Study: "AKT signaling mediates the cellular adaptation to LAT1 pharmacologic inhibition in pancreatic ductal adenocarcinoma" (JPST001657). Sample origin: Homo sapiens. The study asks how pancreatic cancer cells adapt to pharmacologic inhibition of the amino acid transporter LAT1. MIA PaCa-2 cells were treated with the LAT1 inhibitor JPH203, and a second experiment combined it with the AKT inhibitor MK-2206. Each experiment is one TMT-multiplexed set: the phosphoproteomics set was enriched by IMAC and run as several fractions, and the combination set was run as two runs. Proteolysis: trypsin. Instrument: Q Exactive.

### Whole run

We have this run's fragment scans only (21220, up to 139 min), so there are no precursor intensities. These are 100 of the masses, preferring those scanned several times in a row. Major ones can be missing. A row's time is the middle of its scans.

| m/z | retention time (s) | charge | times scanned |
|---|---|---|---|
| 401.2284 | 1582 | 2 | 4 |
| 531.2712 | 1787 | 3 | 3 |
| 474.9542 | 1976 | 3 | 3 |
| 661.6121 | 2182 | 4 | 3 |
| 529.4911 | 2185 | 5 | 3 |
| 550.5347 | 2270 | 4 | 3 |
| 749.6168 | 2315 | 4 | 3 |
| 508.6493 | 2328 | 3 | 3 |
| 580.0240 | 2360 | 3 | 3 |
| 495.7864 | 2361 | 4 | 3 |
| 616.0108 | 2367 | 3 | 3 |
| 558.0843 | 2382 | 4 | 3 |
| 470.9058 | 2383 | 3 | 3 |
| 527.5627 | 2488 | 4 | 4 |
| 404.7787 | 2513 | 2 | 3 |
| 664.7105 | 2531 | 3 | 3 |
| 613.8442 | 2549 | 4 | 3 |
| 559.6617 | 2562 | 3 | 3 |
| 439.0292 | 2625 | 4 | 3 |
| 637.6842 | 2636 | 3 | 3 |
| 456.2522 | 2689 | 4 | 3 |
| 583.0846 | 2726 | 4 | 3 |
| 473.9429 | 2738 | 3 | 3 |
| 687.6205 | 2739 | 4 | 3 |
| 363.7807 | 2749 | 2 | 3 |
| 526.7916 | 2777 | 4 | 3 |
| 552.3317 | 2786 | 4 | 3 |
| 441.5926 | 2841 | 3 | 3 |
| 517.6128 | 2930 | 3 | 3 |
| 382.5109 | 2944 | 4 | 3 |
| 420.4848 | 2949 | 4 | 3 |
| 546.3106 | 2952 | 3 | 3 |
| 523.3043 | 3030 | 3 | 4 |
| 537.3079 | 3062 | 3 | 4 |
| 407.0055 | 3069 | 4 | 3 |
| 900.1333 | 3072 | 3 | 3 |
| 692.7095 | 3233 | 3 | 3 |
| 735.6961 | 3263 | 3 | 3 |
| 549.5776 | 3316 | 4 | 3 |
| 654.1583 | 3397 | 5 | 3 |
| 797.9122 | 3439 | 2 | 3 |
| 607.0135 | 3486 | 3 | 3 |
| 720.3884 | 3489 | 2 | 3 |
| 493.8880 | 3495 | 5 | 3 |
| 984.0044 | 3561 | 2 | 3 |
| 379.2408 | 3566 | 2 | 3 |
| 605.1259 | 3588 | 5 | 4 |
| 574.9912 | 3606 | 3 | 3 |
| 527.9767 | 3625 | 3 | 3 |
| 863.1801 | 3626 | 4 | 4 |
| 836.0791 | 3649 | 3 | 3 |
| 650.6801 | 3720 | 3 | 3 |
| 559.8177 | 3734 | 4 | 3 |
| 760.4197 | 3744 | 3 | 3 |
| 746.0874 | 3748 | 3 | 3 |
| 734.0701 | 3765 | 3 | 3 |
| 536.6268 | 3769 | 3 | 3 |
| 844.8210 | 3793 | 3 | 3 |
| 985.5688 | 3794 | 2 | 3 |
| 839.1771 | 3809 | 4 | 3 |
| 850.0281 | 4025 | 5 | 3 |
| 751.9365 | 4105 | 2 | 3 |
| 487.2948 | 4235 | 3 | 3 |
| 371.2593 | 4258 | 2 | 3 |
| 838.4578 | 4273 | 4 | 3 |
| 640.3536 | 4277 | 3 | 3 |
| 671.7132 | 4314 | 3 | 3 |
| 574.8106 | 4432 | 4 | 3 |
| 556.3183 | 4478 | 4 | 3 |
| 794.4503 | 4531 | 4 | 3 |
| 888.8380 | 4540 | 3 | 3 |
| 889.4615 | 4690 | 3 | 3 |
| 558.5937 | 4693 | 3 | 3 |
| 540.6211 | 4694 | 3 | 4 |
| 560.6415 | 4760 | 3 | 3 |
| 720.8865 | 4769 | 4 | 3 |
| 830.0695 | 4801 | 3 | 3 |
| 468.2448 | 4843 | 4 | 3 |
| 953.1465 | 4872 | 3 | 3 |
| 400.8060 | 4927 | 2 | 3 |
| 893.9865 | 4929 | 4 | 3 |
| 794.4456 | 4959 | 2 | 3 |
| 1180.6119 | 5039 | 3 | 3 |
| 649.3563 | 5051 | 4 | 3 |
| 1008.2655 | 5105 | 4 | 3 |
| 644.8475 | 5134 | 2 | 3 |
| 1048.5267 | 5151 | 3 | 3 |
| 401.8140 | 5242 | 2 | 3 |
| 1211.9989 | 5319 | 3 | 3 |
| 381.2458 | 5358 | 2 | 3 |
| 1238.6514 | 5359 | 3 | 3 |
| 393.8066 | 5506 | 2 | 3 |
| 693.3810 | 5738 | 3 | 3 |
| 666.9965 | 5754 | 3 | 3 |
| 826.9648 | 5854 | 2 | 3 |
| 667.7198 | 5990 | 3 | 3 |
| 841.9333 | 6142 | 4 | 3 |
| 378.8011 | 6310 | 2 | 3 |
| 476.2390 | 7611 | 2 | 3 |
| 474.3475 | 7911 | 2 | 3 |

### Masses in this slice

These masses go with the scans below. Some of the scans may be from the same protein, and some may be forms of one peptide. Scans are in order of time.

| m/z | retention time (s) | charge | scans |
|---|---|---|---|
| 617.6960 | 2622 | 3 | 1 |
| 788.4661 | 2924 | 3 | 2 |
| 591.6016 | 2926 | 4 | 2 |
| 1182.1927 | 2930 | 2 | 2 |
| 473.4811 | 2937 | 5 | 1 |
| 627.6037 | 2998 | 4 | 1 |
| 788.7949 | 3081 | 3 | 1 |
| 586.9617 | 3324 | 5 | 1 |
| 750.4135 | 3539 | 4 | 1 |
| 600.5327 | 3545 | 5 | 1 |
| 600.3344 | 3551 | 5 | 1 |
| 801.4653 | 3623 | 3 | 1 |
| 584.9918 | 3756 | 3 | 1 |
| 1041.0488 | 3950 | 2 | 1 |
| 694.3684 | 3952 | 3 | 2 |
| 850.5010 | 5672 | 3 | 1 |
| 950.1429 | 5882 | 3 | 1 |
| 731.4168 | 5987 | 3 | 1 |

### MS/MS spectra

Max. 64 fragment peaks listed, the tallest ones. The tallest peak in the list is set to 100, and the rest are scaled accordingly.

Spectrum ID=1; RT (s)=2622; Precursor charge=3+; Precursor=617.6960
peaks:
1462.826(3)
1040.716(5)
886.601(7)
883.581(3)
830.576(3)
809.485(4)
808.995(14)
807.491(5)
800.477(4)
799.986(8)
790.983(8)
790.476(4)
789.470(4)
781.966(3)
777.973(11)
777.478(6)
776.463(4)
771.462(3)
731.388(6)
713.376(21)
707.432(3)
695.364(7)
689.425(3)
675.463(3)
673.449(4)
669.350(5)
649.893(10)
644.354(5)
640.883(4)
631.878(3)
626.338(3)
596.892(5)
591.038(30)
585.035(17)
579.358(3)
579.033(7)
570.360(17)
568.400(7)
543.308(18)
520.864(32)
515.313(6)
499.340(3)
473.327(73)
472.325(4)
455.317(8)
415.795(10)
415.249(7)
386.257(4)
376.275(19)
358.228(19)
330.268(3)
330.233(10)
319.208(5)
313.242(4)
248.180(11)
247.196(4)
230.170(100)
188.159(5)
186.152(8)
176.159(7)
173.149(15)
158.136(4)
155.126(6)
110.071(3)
Peak labels: 376.275 [y1], 473.327 [y2], 830.576 [y3], 415.795 [y3^2+], 1040.716 [y5], 520.864 [y5^2+], 358.228 [b1], 415.249 [b2], 543.308 [b3], 644.354 [b4], 455.317 [y2-H2O], 626.338 [b4-H2O], 713.376 [b5-H3PO4], 640.883 [b8-H3PO4^2+], 330.233 [a1], 515.313 [a3], 585.035 [precursor-H3PO4^3+], 568.400 [int PIK(tmt)], 230.170 [intact tag]
Likeliest peptide: (tmt)-QGQTS(ph)PIK(tmt)PK(tmt)
Estimated probability: 99%
Source protein: Protein TANC2 (TANC2, Q9HCD6)

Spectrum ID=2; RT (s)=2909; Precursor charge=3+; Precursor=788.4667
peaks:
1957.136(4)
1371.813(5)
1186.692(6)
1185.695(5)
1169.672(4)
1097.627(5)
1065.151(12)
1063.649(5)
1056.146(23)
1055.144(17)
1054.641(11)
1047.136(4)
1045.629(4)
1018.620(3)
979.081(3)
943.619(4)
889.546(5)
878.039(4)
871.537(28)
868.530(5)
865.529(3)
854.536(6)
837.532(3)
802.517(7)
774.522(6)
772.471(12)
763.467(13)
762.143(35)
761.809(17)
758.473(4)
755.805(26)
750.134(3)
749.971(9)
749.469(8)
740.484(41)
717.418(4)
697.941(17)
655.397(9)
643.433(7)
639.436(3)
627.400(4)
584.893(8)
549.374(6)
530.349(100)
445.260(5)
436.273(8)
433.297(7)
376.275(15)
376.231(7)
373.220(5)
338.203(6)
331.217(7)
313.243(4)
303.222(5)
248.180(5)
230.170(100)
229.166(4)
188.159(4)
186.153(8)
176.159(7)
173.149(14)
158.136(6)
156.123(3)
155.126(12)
Peak labels: 376.275 [y1], 433.297 [y2], 530.349 [y3], 643.433 [y4], 740.484 [y5], 549.374 [y6^2+], 584.893 [y7^2+], 697.941 [y9^2+], 331.217 [b1], 445.260 [b2], 802.517 [b3], 871.537 [b4-H3PO4], 436.273 [b4-H3PO4^2+], 1097.627 [b6-H3PO4], 763.467 [b8-H3PO4^2+], 868.530 [b10-H3PO4^2+], 303.222 [a1], 774.522 [a3], 755.805 [precursor-H3PO4^3+], 639.436 [int AK(tmt)PL], 655.397 [int PEAK(tmt)], 865.529 [int PEAK(tmt)PL], 230.170 [intact tag]
Likeliest peptide: (tmt)-TNK(tmt)S(ph)PEAK(tmt)PLPGK(tmt)
Estimated probability: 99%
Source protein: 28S rRNA (cytosine(4447)-C(5))-methyltransferase (NOP2, P46087)

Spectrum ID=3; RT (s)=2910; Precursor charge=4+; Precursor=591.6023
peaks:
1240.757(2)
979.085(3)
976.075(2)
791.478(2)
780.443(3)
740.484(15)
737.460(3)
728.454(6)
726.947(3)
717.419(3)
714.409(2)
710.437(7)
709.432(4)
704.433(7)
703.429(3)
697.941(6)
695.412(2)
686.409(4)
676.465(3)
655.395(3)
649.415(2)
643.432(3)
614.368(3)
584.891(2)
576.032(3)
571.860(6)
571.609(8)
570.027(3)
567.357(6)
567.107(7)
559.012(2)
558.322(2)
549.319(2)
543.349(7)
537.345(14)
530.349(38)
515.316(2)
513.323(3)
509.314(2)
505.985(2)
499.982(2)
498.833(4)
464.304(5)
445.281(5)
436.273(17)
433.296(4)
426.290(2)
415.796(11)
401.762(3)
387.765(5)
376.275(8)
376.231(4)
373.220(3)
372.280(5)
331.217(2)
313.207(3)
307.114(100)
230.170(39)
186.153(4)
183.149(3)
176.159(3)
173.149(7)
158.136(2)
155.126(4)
Same neutral mass as scan 2, in a different charge state and at about the same time. The peaks in common include scan 2's b1, y1, y2, y3, y4, y5, y7^2+ and y9^2+.
Peak labels: 376.275 [y1], 433.296 [y2], 530.349 [y3], 643.432 [y4], 740.484 [y5], 584.891 [y7^2+], 649.415 [y8^2+], 697.941 [y9^2+], 331.217 [b1], 401.762 [b3^2+], 513.323 [y3-NH3], 436.273 [b4-H3PO4^2+], 549.319 [b6-H3PO4^2+], 567.107 [precursor-H3PO4^4+], 655.395 [int PEAK(tmt)], 230.170 [intact tag], 567.357 [precursor-H3PO4^4+ 13C]
Likeliest peptide: (tmt)-TNK(tmt)S(ph)PEAK(tmt)PLPGK(tmt)
Estimated probability: 99%
Source protein: 28S rRNA (cytosine(4447)-C(5))-methyltransferase (NOP2, P46087)

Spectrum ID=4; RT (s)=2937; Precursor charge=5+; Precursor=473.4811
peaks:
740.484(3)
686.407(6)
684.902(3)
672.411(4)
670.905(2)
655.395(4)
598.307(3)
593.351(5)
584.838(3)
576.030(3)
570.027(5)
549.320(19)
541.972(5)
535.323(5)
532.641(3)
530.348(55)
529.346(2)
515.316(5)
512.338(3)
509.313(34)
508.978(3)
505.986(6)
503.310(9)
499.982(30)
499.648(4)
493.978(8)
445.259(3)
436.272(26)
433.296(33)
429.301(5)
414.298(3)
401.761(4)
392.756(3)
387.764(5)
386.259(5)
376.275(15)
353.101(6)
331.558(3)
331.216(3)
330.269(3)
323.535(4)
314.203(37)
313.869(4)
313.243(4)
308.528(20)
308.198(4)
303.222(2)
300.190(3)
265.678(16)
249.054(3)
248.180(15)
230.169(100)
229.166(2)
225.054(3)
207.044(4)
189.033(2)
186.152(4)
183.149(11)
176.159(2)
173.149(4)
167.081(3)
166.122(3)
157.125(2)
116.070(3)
The same neutral mass as scan 2, at another charge and at about the same time. Shared peaks include scan 2's b1, b2, y1, y2, y3 and y5.
Peak labels: 376.275 [y1], 433.296 [y2], 530.348 [y3], 265.678 [y3^2+], 740.484 [y5], 331.216 [b1], 445.259 [b2], 401.761 [b3^2+], 598.307 [b6^2+], 541.972 [b8^3+], 512.338 [y3-H2O], 392.756 [b3-H2O^2+], 436.272 [b4-H3PO4^2+], 549.320 [b6-H3PO4^2+], 584.838 [b7-H3PO4^2+], 303.222 [a1], 308.198 [int PLP], 655.395 [int PEAK(tmt)], 230.169 [intact tag]
Likeliest peptide: (tmt)-TNK(tmt)S(ph)PEAK(tmt)PLPGK(tmt)
Estimated probability: 99%
Source protein: 28S rRNA (cytosine(4447)-C(5))-methyltransferase (NOP2, P46087)

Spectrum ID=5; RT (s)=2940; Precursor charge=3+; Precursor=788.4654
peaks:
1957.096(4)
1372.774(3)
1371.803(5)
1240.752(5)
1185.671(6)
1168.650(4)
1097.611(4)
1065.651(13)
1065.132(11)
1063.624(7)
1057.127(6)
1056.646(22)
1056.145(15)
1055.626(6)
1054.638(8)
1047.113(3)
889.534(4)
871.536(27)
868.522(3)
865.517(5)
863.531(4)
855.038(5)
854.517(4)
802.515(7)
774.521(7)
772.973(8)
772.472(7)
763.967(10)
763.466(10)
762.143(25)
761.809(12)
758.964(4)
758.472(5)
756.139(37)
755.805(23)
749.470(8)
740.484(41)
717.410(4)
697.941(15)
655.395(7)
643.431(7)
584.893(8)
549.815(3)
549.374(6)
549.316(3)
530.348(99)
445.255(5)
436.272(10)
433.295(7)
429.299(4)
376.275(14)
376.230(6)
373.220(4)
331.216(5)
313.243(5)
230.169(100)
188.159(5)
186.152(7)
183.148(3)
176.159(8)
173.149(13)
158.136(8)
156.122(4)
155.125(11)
Same precursor as scan 2. Shared peaks include that scan's y1, y2, y3, y4, y5, y6^2+, y7^2+ and y9^2+.
Peak labels: 376.275 [y1], 433.295 [y2], 530.348 [y3], 643.431 [y4], 740.484 [y5], 549.374 [y6^2+], 584.893 [y7^2+], 697.941 [y9^2+], 331.216 [b1], 445.255 [b2], 802.515 [b3], 871.536 [b4-H3PO4], 436.272 [b4-H3PO4^2+], 549.316 [b6-H3PO4^2+], 763.466 [b8-H3PO4^2+], 774.521 [a3], 755.805 [precursor-H3PO4^3+], 429.299 [int AK(tmt)], 655.395 [int PEAK(tmt)], 230.169 [intact tag], 549.815 [b6-H3PO4^2+ 13C], 756.139 [precursor-H3PO4^3+ 13C], 763.967 [b8-H3PO4^2+ 13C]
Likeliest peptide: (tmt)-TNK(tmt)S(ph)PEAK(tmt)PLPGK(tmt)
Estimated probability: 99%
Source protein: 28S rRNA (cytosine(4447)-C(5))-methyltransferase (NOP2, P46087)

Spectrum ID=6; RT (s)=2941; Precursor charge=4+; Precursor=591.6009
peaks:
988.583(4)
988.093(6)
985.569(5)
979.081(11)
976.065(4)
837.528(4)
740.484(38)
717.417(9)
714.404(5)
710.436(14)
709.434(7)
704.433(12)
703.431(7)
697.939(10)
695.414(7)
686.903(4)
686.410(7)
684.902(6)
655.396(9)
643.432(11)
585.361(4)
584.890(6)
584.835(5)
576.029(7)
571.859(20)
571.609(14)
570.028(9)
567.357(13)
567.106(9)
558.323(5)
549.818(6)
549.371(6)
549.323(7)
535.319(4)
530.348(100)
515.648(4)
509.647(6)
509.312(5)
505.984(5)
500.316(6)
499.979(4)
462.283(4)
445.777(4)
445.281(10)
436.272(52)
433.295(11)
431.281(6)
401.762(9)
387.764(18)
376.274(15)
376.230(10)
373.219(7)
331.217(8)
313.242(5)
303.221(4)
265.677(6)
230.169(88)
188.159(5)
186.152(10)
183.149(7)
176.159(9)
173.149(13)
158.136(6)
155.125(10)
Same neutral mass as scan 5, in a different charge state and at about the same time. The peaks in common include scan 5's y1, y2, y3, y4, y5, y6^2+, y7^2+ and y9^2+.
Peak labels: 376.274 [y1], 433.295 [y2], 530.348 [y3], 265.677 [y3^2+], 643.432 [y4], 740.484 [y5], 549.371 [y6^2+], 584.890 [y7^2+], 697.939 [y9^2+], 331.217 [b1], 401.762 [b3^2+], 436.272 [b4-H3PO4^2+], 549.323 [b6-H3PO4^2+], 584.835 [b7-H3PO4^2+], 303.221 [a1], 567.106 [precursor-H3PO4^4+], 655.396 [int PEAK(tmt)], 230.169 [intact tag], 567.357 [precursor-H3PO4^4+ 13C]
Likeliest peptide: (tmt)-TNK(tmt)S(ph)PEAK(tmt)PLPGK(tmt)
Estimated probability: 99%
Source protein: 28S rRNA (cytosine(4447)-C(5))-methyltransferase (NOP2, P46087)

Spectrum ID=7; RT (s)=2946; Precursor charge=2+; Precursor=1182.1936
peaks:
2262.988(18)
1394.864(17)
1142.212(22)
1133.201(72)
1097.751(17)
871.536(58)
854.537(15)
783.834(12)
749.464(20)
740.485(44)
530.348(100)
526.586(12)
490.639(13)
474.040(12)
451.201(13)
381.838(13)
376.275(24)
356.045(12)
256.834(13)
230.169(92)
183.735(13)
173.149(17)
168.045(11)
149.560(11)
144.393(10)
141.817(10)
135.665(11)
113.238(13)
Same neutral mass as scan 5, in a different charge state and at about the same time. Shared peaks include scan 5's y1, y3 and y5.
Peak labels: 376.275 [y1], 530.348 [y3], 740.485 [y5], 1097.751 [y6], 1394.864 [y9], 871.536 [b4-H3PO4], 1133.201 [precursor-H3PO4^2+], 230.169 [intact tag]
Likeliest peptide: (tmt)-TNK(tmt)S(ph)PEAK(tmt)PLPGK(tmt)
Estimated probability: 85%
Source protein: 28S rRNA (cytosine(4447)-C(5))-methyltransferase (NOP2, P46087)

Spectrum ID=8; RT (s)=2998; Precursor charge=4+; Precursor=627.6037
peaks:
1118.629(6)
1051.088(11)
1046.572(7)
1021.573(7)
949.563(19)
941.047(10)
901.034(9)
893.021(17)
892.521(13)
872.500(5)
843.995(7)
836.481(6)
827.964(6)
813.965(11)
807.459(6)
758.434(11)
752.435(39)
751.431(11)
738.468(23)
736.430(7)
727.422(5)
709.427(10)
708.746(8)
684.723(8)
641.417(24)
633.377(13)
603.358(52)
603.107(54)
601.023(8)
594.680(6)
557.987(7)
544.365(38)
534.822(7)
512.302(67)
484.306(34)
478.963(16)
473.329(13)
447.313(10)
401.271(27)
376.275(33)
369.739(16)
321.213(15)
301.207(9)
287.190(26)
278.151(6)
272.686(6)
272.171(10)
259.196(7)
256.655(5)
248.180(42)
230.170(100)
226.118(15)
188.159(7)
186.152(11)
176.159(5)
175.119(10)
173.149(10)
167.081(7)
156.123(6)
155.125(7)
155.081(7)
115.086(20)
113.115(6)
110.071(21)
Peak labels: 376.275 [y1], 447.313 [y2], 544.365 [y3], 272.686 [y3^2+], 641.417 [y4], 321.213 [y4^2+], 738.468 [y5], 369.739 [y5^2+], 534.822 [y8^2+], 478.963 [y11^3+], 287.190 [b1], 512.302 [b3], 807.459 [b6], 709.427 [y11-NH3^2+], 901.034 [y15-H3PO4^2+], 949.563 [y16-H3PO4^2+], 758.434 [b13-H3PO4^2+], 836.481 [b14-H3PO4^2+], 259.196 [a1], 484.306 [a3], 603.107 [precursor-H3PO4^4+], 226.118 [int PQ], 230.170 [intact tag], 603.358 [precursor-H3PO4^4+ 13C]
Likeliest peptide: (tmt)-GPQPPTVS(ph)PIRSSRPPPAK(tmt)
Estimated probability: 90%
Source protein: 28S rRNA (cytosine(4447)-C(5))-methyltransferase (NOP2, P46087)

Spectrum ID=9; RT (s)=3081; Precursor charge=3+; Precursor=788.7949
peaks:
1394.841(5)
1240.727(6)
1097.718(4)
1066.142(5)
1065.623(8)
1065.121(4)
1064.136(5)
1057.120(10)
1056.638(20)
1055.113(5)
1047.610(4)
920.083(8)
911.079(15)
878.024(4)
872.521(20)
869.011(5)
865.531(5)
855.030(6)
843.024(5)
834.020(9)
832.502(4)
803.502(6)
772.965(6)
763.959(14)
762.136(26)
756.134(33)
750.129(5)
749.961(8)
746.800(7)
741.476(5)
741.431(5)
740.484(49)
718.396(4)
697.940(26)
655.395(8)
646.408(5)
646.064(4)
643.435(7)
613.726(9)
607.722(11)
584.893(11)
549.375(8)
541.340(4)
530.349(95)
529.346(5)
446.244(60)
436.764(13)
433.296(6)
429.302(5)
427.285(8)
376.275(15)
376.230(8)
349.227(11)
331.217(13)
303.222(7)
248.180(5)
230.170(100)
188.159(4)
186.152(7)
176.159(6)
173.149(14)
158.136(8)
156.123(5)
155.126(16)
Compared with scan 3, the neutral mass is about 0.98 Da heavier. Shared peaks include that scan's y1, y2, y3, y4, y5, y7^2+ and y9^2+.
Peak labels: 376.275 [y1], 433.296 [y2], 530.349 [y3], 643.435 [y4], 740.484 [y5], 549.375 [y6^2+], 584.893 [y7^2+], 697.940 [y9^2+], 920.083 [y11^2+], 613.726 [y11^3+], 911.079 [y11-H2O^2+], 872.521 [b4-H3PO4], 436.764 [b4-H3PO4^2+], 763.959 [b8-H3PO4^2+], 756.134 [precursor-H3PO4^3+], 655.395 [int PEAK(tmt)], 865.531 [int PEAK(tmt)PL], 230.170 [intact tag]
Likeliest peptide: (tmt)-T(ph)N(deam)K(tmt)SPEAK(tmt)PLPGK(tmt)
Estimated probability: 90%
Source protein: 28S rRNA (cytosine(4447)-C(5))-methyltransferase (NOP2, P46087)

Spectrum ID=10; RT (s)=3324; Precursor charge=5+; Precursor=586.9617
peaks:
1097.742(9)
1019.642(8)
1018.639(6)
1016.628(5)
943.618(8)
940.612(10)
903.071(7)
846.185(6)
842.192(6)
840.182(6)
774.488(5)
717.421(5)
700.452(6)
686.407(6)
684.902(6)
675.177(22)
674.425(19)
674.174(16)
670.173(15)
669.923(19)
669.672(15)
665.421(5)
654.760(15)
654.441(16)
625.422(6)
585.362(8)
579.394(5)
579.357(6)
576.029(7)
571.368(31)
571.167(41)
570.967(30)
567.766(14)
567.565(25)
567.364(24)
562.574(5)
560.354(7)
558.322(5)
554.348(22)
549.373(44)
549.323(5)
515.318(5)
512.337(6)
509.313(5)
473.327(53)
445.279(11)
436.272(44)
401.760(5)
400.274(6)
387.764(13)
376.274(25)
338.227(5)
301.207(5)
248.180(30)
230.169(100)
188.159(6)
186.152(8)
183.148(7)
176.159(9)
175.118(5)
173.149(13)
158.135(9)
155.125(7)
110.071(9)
Compared with scan 3, the neutral mass is about 567.39 Da heavier. Shared peaks include scan 3's b3^2+ and y1. Moved by the same mass: that scan's y3 to 1097.742 (y6 here).
Peak labels: 376.274 [y1], 473.327 [y2], 1097.742 [y6], 549.373 [y6^2+], 654.441 [y8^2+], 579.394 [y10^3+], 654.760 [y12^3+], 401.760 [b3^2+], 436.272 [b4-H3PO4^2+], 549.323 [b6-H3PO4^2+], 567.364 [precursor-H3PO4^5+], 512.337 [int PGK(tmt)], 625.422 [int LPGK(tmt)], 230.169 [intact tag], 567.565 [precursor-H3PO4^5+ 13C], 567.766 [precursor-H3PO4^5+ 13C2]
Likeliest peptide: (tmt)-TNK(tmt)S(ph)PEAK(tmt)PLPGK(tmt)LPK(tmt)
Estimated probability: 85%
Source protein: 28S rRNA (cytosine(4447)-C(5))-methyltransferase (NOP2, P46087)

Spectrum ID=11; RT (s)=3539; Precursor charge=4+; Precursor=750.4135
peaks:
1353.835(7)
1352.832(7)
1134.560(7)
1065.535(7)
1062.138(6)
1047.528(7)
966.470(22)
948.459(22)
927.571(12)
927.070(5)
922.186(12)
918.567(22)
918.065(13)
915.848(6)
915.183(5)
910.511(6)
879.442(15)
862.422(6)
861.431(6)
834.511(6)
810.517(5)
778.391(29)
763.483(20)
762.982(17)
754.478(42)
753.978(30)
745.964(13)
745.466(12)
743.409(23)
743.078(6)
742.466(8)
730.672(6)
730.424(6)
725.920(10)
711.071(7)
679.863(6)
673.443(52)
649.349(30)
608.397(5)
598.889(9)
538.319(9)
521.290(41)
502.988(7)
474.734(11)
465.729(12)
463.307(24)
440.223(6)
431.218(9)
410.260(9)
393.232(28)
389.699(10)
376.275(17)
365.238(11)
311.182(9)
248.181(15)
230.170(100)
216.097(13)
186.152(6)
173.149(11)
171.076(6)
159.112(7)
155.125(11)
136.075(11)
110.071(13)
Peak labels: 376.275 [y1], 463.307 [y2], 673.443 [y4], 393.232 [b1], 521.290 [b2], 649.349 [b3], 778.391 [b4], 879.442 [b5], 966.470 [b6], 1065.535 [b7], 742.466 [y5-H3PO4], 598.889 [y7-H3PO4^2+], 753.978 [y10-H3PO4^2+], 810.517 [y11-H3PO4^2+], 918.065 [y13-H3PO4^2+], 861.431 [b5-H2O], 948.459 [b6-H2O], 1047.528 [b7-H2O], 1134.560 [b8-H2O], 365.238 [a1], 216.097 [int SQ], 311.182 [int PGR], 136.075 [imm. Y], 230.170 [intact tag], 754.478 [y10-H3PO4^2+ 13C], 918.567 [y13-H3PO4^2+ 13C]
Likeliest peptide: (tmt)-YQQETSVSQLPGRPK(tmt)S(ph)PLSK(tmt) selected as M+1
Estimated probability: 95%
Source protein: Protein TANC2 (TANC2, Q9HCD6)

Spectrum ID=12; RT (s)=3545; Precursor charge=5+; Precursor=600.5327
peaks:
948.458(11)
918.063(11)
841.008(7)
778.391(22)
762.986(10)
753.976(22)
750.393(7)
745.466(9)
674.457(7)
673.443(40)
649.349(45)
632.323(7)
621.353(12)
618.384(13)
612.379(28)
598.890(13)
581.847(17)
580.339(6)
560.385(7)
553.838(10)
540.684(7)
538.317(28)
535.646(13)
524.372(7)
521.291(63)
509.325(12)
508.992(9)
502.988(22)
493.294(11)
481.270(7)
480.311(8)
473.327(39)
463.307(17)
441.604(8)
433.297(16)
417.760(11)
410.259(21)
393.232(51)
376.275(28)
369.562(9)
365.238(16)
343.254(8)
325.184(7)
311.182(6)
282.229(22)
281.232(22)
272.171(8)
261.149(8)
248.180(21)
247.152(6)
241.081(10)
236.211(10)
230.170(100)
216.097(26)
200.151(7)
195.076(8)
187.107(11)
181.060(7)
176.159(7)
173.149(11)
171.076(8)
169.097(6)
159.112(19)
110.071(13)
Peak labels: 376.275 [y1], 463.307 [y2], 673.443 [y4], 535.646 [y10^3+], 393.232 [b1], 521.291 [b2], 649.349 [b3], 778.391 [b4], 598.890 [y7-H3PO4^2+], 753.976 [y10-H3PO4^2+], 918.063 [y13-H3PO4^2+], 632.323 [b3-NH3], 948.458 [b6-H2O], 365.238 [a1], 493.294 [a2], 621.353 [a3], 750.393 [a4], 311.182 [int PGR], 230.170 [intact tag]
Likeliest peptide: (tmt)-YQQETSVSQLPGRPK(tmt)S(ph)PLSK(tmt) selected as M+1
Estimated probability: 95%
Source protein: Protein TANC2 (TANC2, Q9HCD6)

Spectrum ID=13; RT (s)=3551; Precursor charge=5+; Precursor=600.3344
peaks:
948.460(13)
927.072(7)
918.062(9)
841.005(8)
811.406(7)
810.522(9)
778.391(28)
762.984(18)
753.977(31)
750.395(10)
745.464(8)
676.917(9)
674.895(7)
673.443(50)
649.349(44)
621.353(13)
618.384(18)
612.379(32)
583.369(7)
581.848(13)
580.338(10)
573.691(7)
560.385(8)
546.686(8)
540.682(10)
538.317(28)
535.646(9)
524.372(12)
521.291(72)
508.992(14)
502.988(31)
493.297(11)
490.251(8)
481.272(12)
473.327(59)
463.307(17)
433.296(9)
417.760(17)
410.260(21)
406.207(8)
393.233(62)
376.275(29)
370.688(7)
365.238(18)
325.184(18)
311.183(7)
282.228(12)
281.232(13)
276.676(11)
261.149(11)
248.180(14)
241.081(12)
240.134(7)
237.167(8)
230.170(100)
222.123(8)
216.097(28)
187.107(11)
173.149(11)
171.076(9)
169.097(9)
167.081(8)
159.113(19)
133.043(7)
Peak labels: 376.275 [y1], 463.307 [y2], 673.443 [y4], 535.646 [y10^3+], 393.233 [b1], 521.291 [b2], 649.349 [b3], 778.391 [b4], 753.977 [y10-H3PO4^2+], 810.522 [y11-H3PO4^2+], 918.062 [y13-H3PO4^2+], 948.460 [b6-H2O], 365.238 [a1], 493.297 [a2], 621.353 [a3], 750.395 [a4], 311.183 [int PGR], 230.170 [intact tag]
Likeliest peptide: (tmt)-YQQETSVSQLPGRPK(tmt)S(ph)PLSK(tmt)
Estimated probability: 75%
Alternative assignments: (tmt)-YQQETS(ph)VSQLPGRPK(tmt)SPLSK(tmt) 10%; (tmt)-YQQET(ph)SVSQLPGRPK(tmt)SPLSK(tmt) 10%
The peaks do not settle the modification site.
Source protein: Protein TANC2 (TANC2, Q9HCD6)

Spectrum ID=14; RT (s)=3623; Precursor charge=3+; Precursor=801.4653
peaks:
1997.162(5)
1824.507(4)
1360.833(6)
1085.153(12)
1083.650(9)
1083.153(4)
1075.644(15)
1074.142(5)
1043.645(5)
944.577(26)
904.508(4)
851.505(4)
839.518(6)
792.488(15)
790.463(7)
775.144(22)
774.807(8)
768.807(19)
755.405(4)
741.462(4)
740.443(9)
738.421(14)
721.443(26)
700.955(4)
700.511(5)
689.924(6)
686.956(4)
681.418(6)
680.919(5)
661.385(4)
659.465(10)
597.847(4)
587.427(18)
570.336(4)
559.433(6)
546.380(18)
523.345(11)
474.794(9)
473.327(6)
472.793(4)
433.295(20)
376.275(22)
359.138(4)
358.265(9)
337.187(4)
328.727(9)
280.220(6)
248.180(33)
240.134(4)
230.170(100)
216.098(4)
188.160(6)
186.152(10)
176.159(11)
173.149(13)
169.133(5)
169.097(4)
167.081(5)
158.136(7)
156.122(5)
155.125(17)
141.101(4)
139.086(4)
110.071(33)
Peak labels: 376.275 [y1], 523.345 [y2], 721.443 [y4], 587.427 [b1], 700.511 [b2], 944.577 [b4], 472.793 [b4^2+], 1043.645 [b5], 700.955 [b6^2+], 358.265 [y1-H2O], 790.463 [y5-H3PO4], 904.508 [y6-H3PO4], 1360.833 [y8-H3PO4], 680.919 [y8-H3PO4^2+], 792.488 [b8-H3PO4^2+], 559.433 [a1], 768.807 [precursor-H3PO4^3+], 230.170 [intact tag], 681.418 [y8-H3PO4^2+ 13C]
Likeliest peptide: (tmt)-K(tmt)LEDVK(tmt)NS(ph)PTFK(tmt)
Estimated probability: 99%
Source protein: Tumor protein D52 (TPD52, P55327)

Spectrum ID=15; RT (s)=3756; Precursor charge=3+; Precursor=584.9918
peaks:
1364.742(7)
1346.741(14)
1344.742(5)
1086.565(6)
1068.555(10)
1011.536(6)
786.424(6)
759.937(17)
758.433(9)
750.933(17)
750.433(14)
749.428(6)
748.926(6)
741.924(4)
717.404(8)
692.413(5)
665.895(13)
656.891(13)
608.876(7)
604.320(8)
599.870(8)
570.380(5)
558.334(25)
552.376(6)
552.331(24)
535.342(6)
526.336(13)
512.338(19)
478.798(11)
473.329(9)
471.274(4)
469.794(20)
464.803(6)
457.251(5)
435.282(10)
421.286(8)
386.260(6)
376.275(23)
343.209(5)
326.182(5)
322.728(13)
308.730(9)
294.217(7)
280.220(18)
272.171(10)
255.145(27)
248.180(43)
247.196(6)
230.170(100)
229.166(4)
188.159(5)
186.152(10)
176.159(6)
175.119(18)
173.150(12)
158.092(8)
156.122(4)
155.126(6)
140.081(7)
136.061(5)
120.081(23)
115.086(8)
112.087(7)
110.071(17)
Peak labels: 175.119 [y1], 272.171 [y2], 343.209 [y3], 457.251 [y4], 604.320 [y5], 717.404 [y6], 294.217 [b1^2+], 322.728 [b2^2+], 435.282 [b4^2+], 158.092 [y1-NH3], 255.145 [y2-NH3], 326.182 [y3-NH3], 786.424 [y7-H3PO4], 1011.536 [y9-H3PO4], 1068.555 [y10-H3PO4], 469.794 [b5-H3PO4^2+], 526.336 [b6-H3PO4^2+], 599.870 [b7-H3PO4^2+], 656.891 [b8-H3PO4^2+], 692.413 [b9-H3PO4^2+], 552.331 [precursor-H3PO4^3+], 112.087 [imm. R-NH3], 120.081 [imm. F], 230.170 [intact tag]
Likeliest peptide: (tmt)-K(tmt)GPQS(ph)LFNAPR
Estimated probability: 99%
Source protein: 28S rRNA (cytosine(4447)-C(5))-methyltransferase (NOP2, P46087)

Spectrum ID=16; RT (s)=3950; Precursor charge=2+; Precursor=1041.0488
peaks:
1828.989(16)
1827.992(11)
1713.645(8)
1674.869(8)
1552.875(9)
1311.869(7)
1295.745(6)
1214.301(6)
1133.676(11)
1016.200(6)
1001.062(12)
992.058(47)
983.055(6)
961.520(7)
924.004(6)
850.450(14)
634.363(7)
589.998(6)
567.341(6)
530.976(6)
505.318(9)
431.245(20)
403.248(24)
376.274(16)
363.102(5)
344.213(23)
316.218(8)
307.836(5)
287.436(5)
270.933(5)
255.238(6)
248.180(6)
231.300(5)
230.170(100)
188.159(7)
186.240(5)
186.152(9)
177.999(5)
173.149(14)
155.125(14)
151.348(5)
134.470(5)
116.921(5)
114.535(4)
Peak labels: 376.274 [y1], 505.318 [y2], 634.363 [y3], 344.213 [b1], 431.245 [b2], 1133.676 [b6], 567.341 [b6^2+], 850.450 [y5-H3PO4], 1552.875 [y9-H3PO4], 316.218 [a1], 403.248 [a2], 992.058 [precursor-H3PO4^2+], 230.170 [intact tag]
Likeliest peptide: (tmt)-NSPTFK(tmt)S(ph)FEEK(tmt)
Estimated probability: 99%
Source protein: Tumor protein D52 (TPD52, P55327)

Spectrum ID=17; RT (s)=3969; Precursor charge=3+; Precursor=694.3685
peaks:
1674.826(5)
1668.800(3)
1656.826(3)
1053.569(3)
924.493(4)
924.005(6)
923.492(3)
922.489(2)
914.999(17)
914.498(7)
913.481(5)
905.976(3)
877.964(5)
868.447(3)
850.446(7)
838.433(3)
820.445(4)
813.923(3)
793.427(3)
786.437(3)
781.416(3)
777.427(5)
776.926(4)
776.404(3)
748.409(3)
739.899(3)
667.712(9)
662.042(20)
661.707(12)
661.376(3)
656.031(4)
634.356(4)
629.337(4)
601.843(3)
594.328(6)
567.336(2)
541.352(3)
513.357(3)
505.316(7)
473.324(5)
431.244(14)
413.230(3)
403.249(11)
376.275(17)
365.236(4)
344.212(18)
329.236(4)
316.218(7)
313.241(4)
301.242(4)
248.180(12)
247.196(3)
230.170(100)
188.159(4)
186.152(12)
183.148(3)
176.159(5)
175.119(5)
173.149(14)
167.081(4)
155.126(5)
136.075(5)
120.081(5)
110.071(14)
The same neutral mass as scan 16, in a different charge state and at about the same time. The peaks in common include scan 16's b1, b2, b6^2+, y1, y2 and y3.
Peak labels: 376.275 [y1], 505.316 [y2], 634.356 [y3], 781.416 [y4], 344.212 [b1], 431.244 [b2], 629.337 [b4], 776.404 [b5], 567.336 [b6^2+], 850.446 [y5-H3PO4], 776.926 [y9-H3PO4^2+], 820.445 [y10-H3PO4^2+], 413.230 [b2-H2O], 601.843 [b7-H3PO4^2+], 739.899 [b9-H3PO4^2+], 316.218 [a1], 403.249 [a2], 748.409 [a5], 661.707 [precursor-H3PO4^3+], 120.081 [imm. F], 230.170 [intact tag], 662.042 [precursor-H3PO4^3+ 13C], 777.427 [y9-H3PO4^2+ 13C]
Likeliest peptide: (tmt)-NSPTFK(tmt)S(ph)FEEK(tmt)
Estimated probability: 99%
Source protein: Tumor protein D52 (TPD52, P55327)

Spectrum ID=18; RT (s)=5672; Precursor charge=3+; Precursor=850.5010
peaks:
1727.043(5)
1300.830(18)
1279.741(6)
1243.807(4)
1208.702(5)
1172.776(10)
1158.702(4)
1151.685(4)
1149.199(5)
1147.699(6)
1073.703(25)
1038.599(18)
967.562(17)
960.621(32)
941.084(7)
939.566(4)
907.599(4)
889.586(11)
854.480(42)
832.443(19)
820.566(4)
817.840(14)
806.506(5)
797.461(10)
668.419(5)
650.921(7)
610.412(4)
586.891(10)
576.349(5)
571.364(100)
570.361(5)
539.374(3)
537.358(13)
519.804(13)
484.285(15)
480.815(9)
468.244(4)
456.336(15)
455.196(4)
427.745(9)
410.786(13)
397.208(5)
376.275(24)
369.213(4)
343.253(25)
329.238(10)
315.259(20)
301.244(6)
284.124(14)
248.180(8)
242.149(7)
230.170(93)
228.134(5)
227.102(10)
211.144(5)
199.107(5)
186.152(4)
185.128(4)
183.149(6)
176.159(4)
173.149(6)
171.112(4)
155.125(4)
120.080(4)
Peak labels: 376.275 [y1], 820.566 [y3], 410.786 [y3^2+], 343.253 [b1], 456.336 [b2], 571.364 [b3], 668.419 [b4], 797.461 [b5], 854.480 [b6], 967.562 [b7], 1038.599 [b8], 1151.685 [b9], 1208.702 [b10], 1279.741 [b11], 889.586 [y4-H3PO4], 960.621 [y5-H3PO4], 480.815 [y5-H3PO4^2+], 1073.703 [y6-H3PO4], 537.358 [y6-H3PO4^2+], 1172.776 [y7-H3PO4], 586.891 [y7-H3PO4^2+], 1243.807 [y8-H3PO4], 1300.830 [y9-H3PO4], 650.921 [y9-H3PO4^2+], 941.084 [y15-H3PO4^2+], 315.259 [a1], 939.566 [a7], 817.840 [precursor-H3PO4^3+], 171.112 [int GL], 185.128 [int LA], 199.107 [int PE-CO], 227.102 [int PE], 228.134 [int GAV], 242.149 [int GLA], 284.124 [int PEG], 397.208 [int PEGL], 468.244 [int PEGLA], 230.170 [intact tag]
Likeliest peptide: (tmt)-ILDPEGLALGAVIAS(ph)SK(tmt)K(tmt)
Estimated probability: 98%
Source protein: pre-rRNA 2'-O-ribose RNA methyltransferase FTSJ3 (FTSJ3, Q8IY81)

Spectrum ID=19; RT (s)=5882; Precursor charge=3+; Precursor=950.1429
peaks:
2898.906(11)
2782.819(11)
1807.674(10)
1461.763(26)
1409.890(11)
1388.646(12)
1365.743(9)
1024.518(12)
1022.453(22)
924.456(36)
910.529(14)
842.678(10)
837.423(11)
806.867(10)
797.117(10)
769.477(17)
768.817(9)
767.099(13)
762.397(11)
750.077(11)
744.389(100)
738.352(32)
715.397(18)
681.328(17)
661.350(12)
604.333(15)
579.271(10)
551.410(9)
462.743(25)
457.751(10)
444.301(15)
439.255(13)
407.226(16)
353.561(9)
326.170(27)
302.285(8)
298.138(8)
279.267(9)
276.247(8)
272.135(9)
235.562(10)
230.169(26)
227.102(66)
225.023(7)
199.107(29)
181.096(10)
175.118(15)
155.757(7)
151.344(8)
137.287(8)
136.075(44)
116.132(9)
Peak labels: 175.118 [y1], 681.328 [y6], 738.352 [y7], 837.423 [y8], 924.456 [y9], 1461.763 [y14], 444.301 [b2], 604.333 [b3], 661.350 [b4], 272.135 [y2-NH3], 744.389 [b5-H3PO4], 1022.453 [b7-H2O], 181.096 [int PT-H2O], 199.107 [int PT], 227.102 [int PE], 298.138 [int APE], 326.170 [int PEV], 439.255 [int PEVL], 136.075 [imm. Y], 230.169 [intact tag]
Likeliest peptide: (tmt)-TLC(cam)GT(ph)PTYLAPEVLVSVGTAGYNR
Estimated probability: 60%
Alternative assignments: (tmt)-TLC(cam)GTPT(ph)YLAPEVLVSVGTAGYNR 20%; (tmt)-TLC(cam)GTPTY(ph)LAPEVLVSVGTAGYNR 10%
The peaks do not settle the modification site.
Source protein: Serine/threonine-protein kinase Chk2 (CHEK2, O96017)

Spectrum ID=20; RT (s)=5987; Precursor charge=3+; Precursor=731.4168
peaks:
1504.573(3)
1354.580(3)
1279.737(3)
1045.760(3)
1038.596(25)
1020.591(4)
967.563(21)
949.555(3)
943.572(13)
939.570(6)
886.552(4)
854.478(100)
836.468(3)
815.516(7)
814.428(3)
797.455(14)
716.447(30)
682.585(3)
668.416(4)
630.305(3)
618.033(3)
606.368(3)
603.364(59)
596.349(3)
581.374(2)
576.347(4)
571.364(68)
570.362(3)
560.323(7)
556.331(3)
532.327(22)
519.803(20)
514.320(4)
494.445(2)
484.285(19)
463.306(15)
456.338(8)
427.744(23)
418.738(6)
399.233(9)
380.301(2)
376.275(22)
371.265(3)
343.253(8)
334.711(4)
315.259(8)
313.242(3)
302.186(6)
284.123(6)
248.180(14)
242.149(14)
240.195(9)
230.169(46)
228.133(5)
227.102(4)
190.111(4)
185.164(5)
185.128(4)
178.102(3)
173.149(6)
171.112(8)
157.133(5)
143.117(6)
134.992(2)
Relative to scan 18, this peptide measures about 357.25 Da lighter. The peaks in common include scan 18's b3, b4, b5, b6, b7, b8, b11 and y1. Moved by the same mass: scan 18's y3 to 463.306 (y2 here).
Peak labels: 376.275 [y1], 463.306 [y2], 630.305 [y3], 814.428 [y5], 343.253 [b1], 456.338 [b2], 571.364 [b3], 668.416 [b4], 797.455 [b5], 854.478 [b6], 967.563 [b7], 1038.596 [b8], 1279.737 [b11], 532.327 [y3-H3PO4], 603.364 [y4-H3PO4], 302.186 [y4-H3PO4^2+], 716.447 [y5-H3PO4], 815.516 [y6-H3PO4], 886.552 [y7-H3PO4], 943.572 [y8-H3PO4], 836.468 [b6-H2O], 949.555 [b7-H2O], 1020.591 [b8-H2O], 315.259 [a1], 939.570 [a7], 143.117 [int GL-CO], 157.133 [int LA-CO], 171.112 [int GL], 185.128 [int LA], 227.102 [int PE], 228.133 [int GAV], 242.149 [int GLA], 284.123 [int PEG], 230.169 [intact tag]
Likeliest peptide: (tmt)-ILDPEGLALGAVIAS(ph)SK(tmt)
Estimated probability: 98%
Source protein: pre-rRNA 2'-O-ribose RNA methyltransferase FTSJ3 (FTSJ3, Q8IY81)

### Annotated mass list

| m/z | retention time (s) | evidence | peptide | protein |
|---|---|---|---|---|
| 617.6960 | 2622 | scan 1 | (tmt)-QGQTS(ph)PIK(tmt)PK(tmt) | TANC2 |
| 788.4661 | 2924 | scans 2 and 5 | (tmt)-TNK(tmt)S(ph)PEAK(tmt)PLPGK(tmt) | NOP2 |
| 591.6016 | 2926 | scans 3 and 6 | (tmt)-TNK(tmt)S(ph)PEAK(tmt)PLPGK(tmt) | NOP2 |
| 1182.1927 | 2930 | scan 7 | (tmt)-TNK(tmt)S(ph)PEAK(tmt)PLPGK(tmt) | NOP2 |
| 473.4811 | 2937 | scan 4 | (tmt)-TNK(tmt)S(ph)PEAK(tmt)PLPGK(tmt) | NOP2 |
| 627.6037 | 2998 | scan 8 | (tmt)-GPQPPTVS(ph)PIRSSRPPPAK(tmt) | NOP2 |
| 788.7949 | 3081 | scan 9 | (tmt)-T(ph)N(deam)K(tmt)SPEAK(tmt)PLPGK(tmt) | NOP2 |
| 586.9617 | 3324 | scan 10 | (tmt)-TNK(tmt)S(ph)PEAK(tmt)PLPGK(tmt)LPK(tmt) | NOP2 |
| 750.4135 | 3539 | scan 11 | (tmt)-YQQETSVSQLPGRPK(tmt)S(ph)PLSK(tmt) selected as M+1 | TANC2 |
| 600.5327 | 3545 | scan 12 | (tmt)-YQQETSVSQLPGRPK(tmt)S(ph)PLSK(tmt) selected as M+1 | TANC2 |
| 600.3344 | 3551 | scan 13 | (tmt)-YQQETSVSQLPGRPK(tmt)S(ph)PLSK(tmt) (site uncertain) | TANC2 |
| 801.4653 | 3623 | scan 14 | (tmt)-K(tmt)LEDVK(tmt)NS(ph)PTFK(tmt) | TPD52 |
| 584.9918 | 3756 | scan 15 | (tmt)-K(tmt)GPQS(ph)LFNAPR | NOP2 |
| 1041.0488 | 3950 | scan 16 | (tmt)-NSPTFK(tmt)S(ph)FEEK(tmt) | TPD52 |
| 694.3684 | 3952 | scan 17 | (tmt)-NSPTFK(tmt)S(ph)FEEK(tmt) | TPD52 |
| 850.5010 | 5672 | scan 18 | (tmt)-ILDPEGLALGAVIAS(ph)SK(tmt)K(tmt) | FTSJ3 |
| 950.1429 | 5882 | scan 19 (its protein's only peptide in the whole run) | (tmt)-TLC(cam)GT(ph)PTYLAPEVLVSVGTAGYNR (site uncertain) | CHEK2 (rests on one peptide) |
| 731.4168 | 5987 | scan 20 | (tmt)-ILDPEGLALGAVIAS(ph)SK(tmt) | FTSJ3 |

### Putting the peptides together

- Scans 1, 11, 12 and 13: 2 peptides of Protein TANC2 (TANC2, Q9HCD6). These scans cover residues 1564-1583 and 1973-1982 of its 1990 residues.
- Scans 2, 3, 4, 5, 6, 7, 8, 9, 10 and 15: 4 peptides of 28S rRNA (cytosine(4447)-C(5))-methyltransferase (NOP2, P46087). These scans cover residues 64-79, 92-102 and 779-797 of its 812 residues.
- Scans 14, 16 and 17: 2 peptides of Tumor protein D52 (TPD52, P55327). These scans cover residues 164-180 of its 224 residues.
- Scans 18 and 20: 2 peptides of pre-rRNA 2'-O-ribose RNA methyltransferase FTSJ3 (FTSJ3, Q8IY81). These scans cover residues 662-679 of its 847 residues.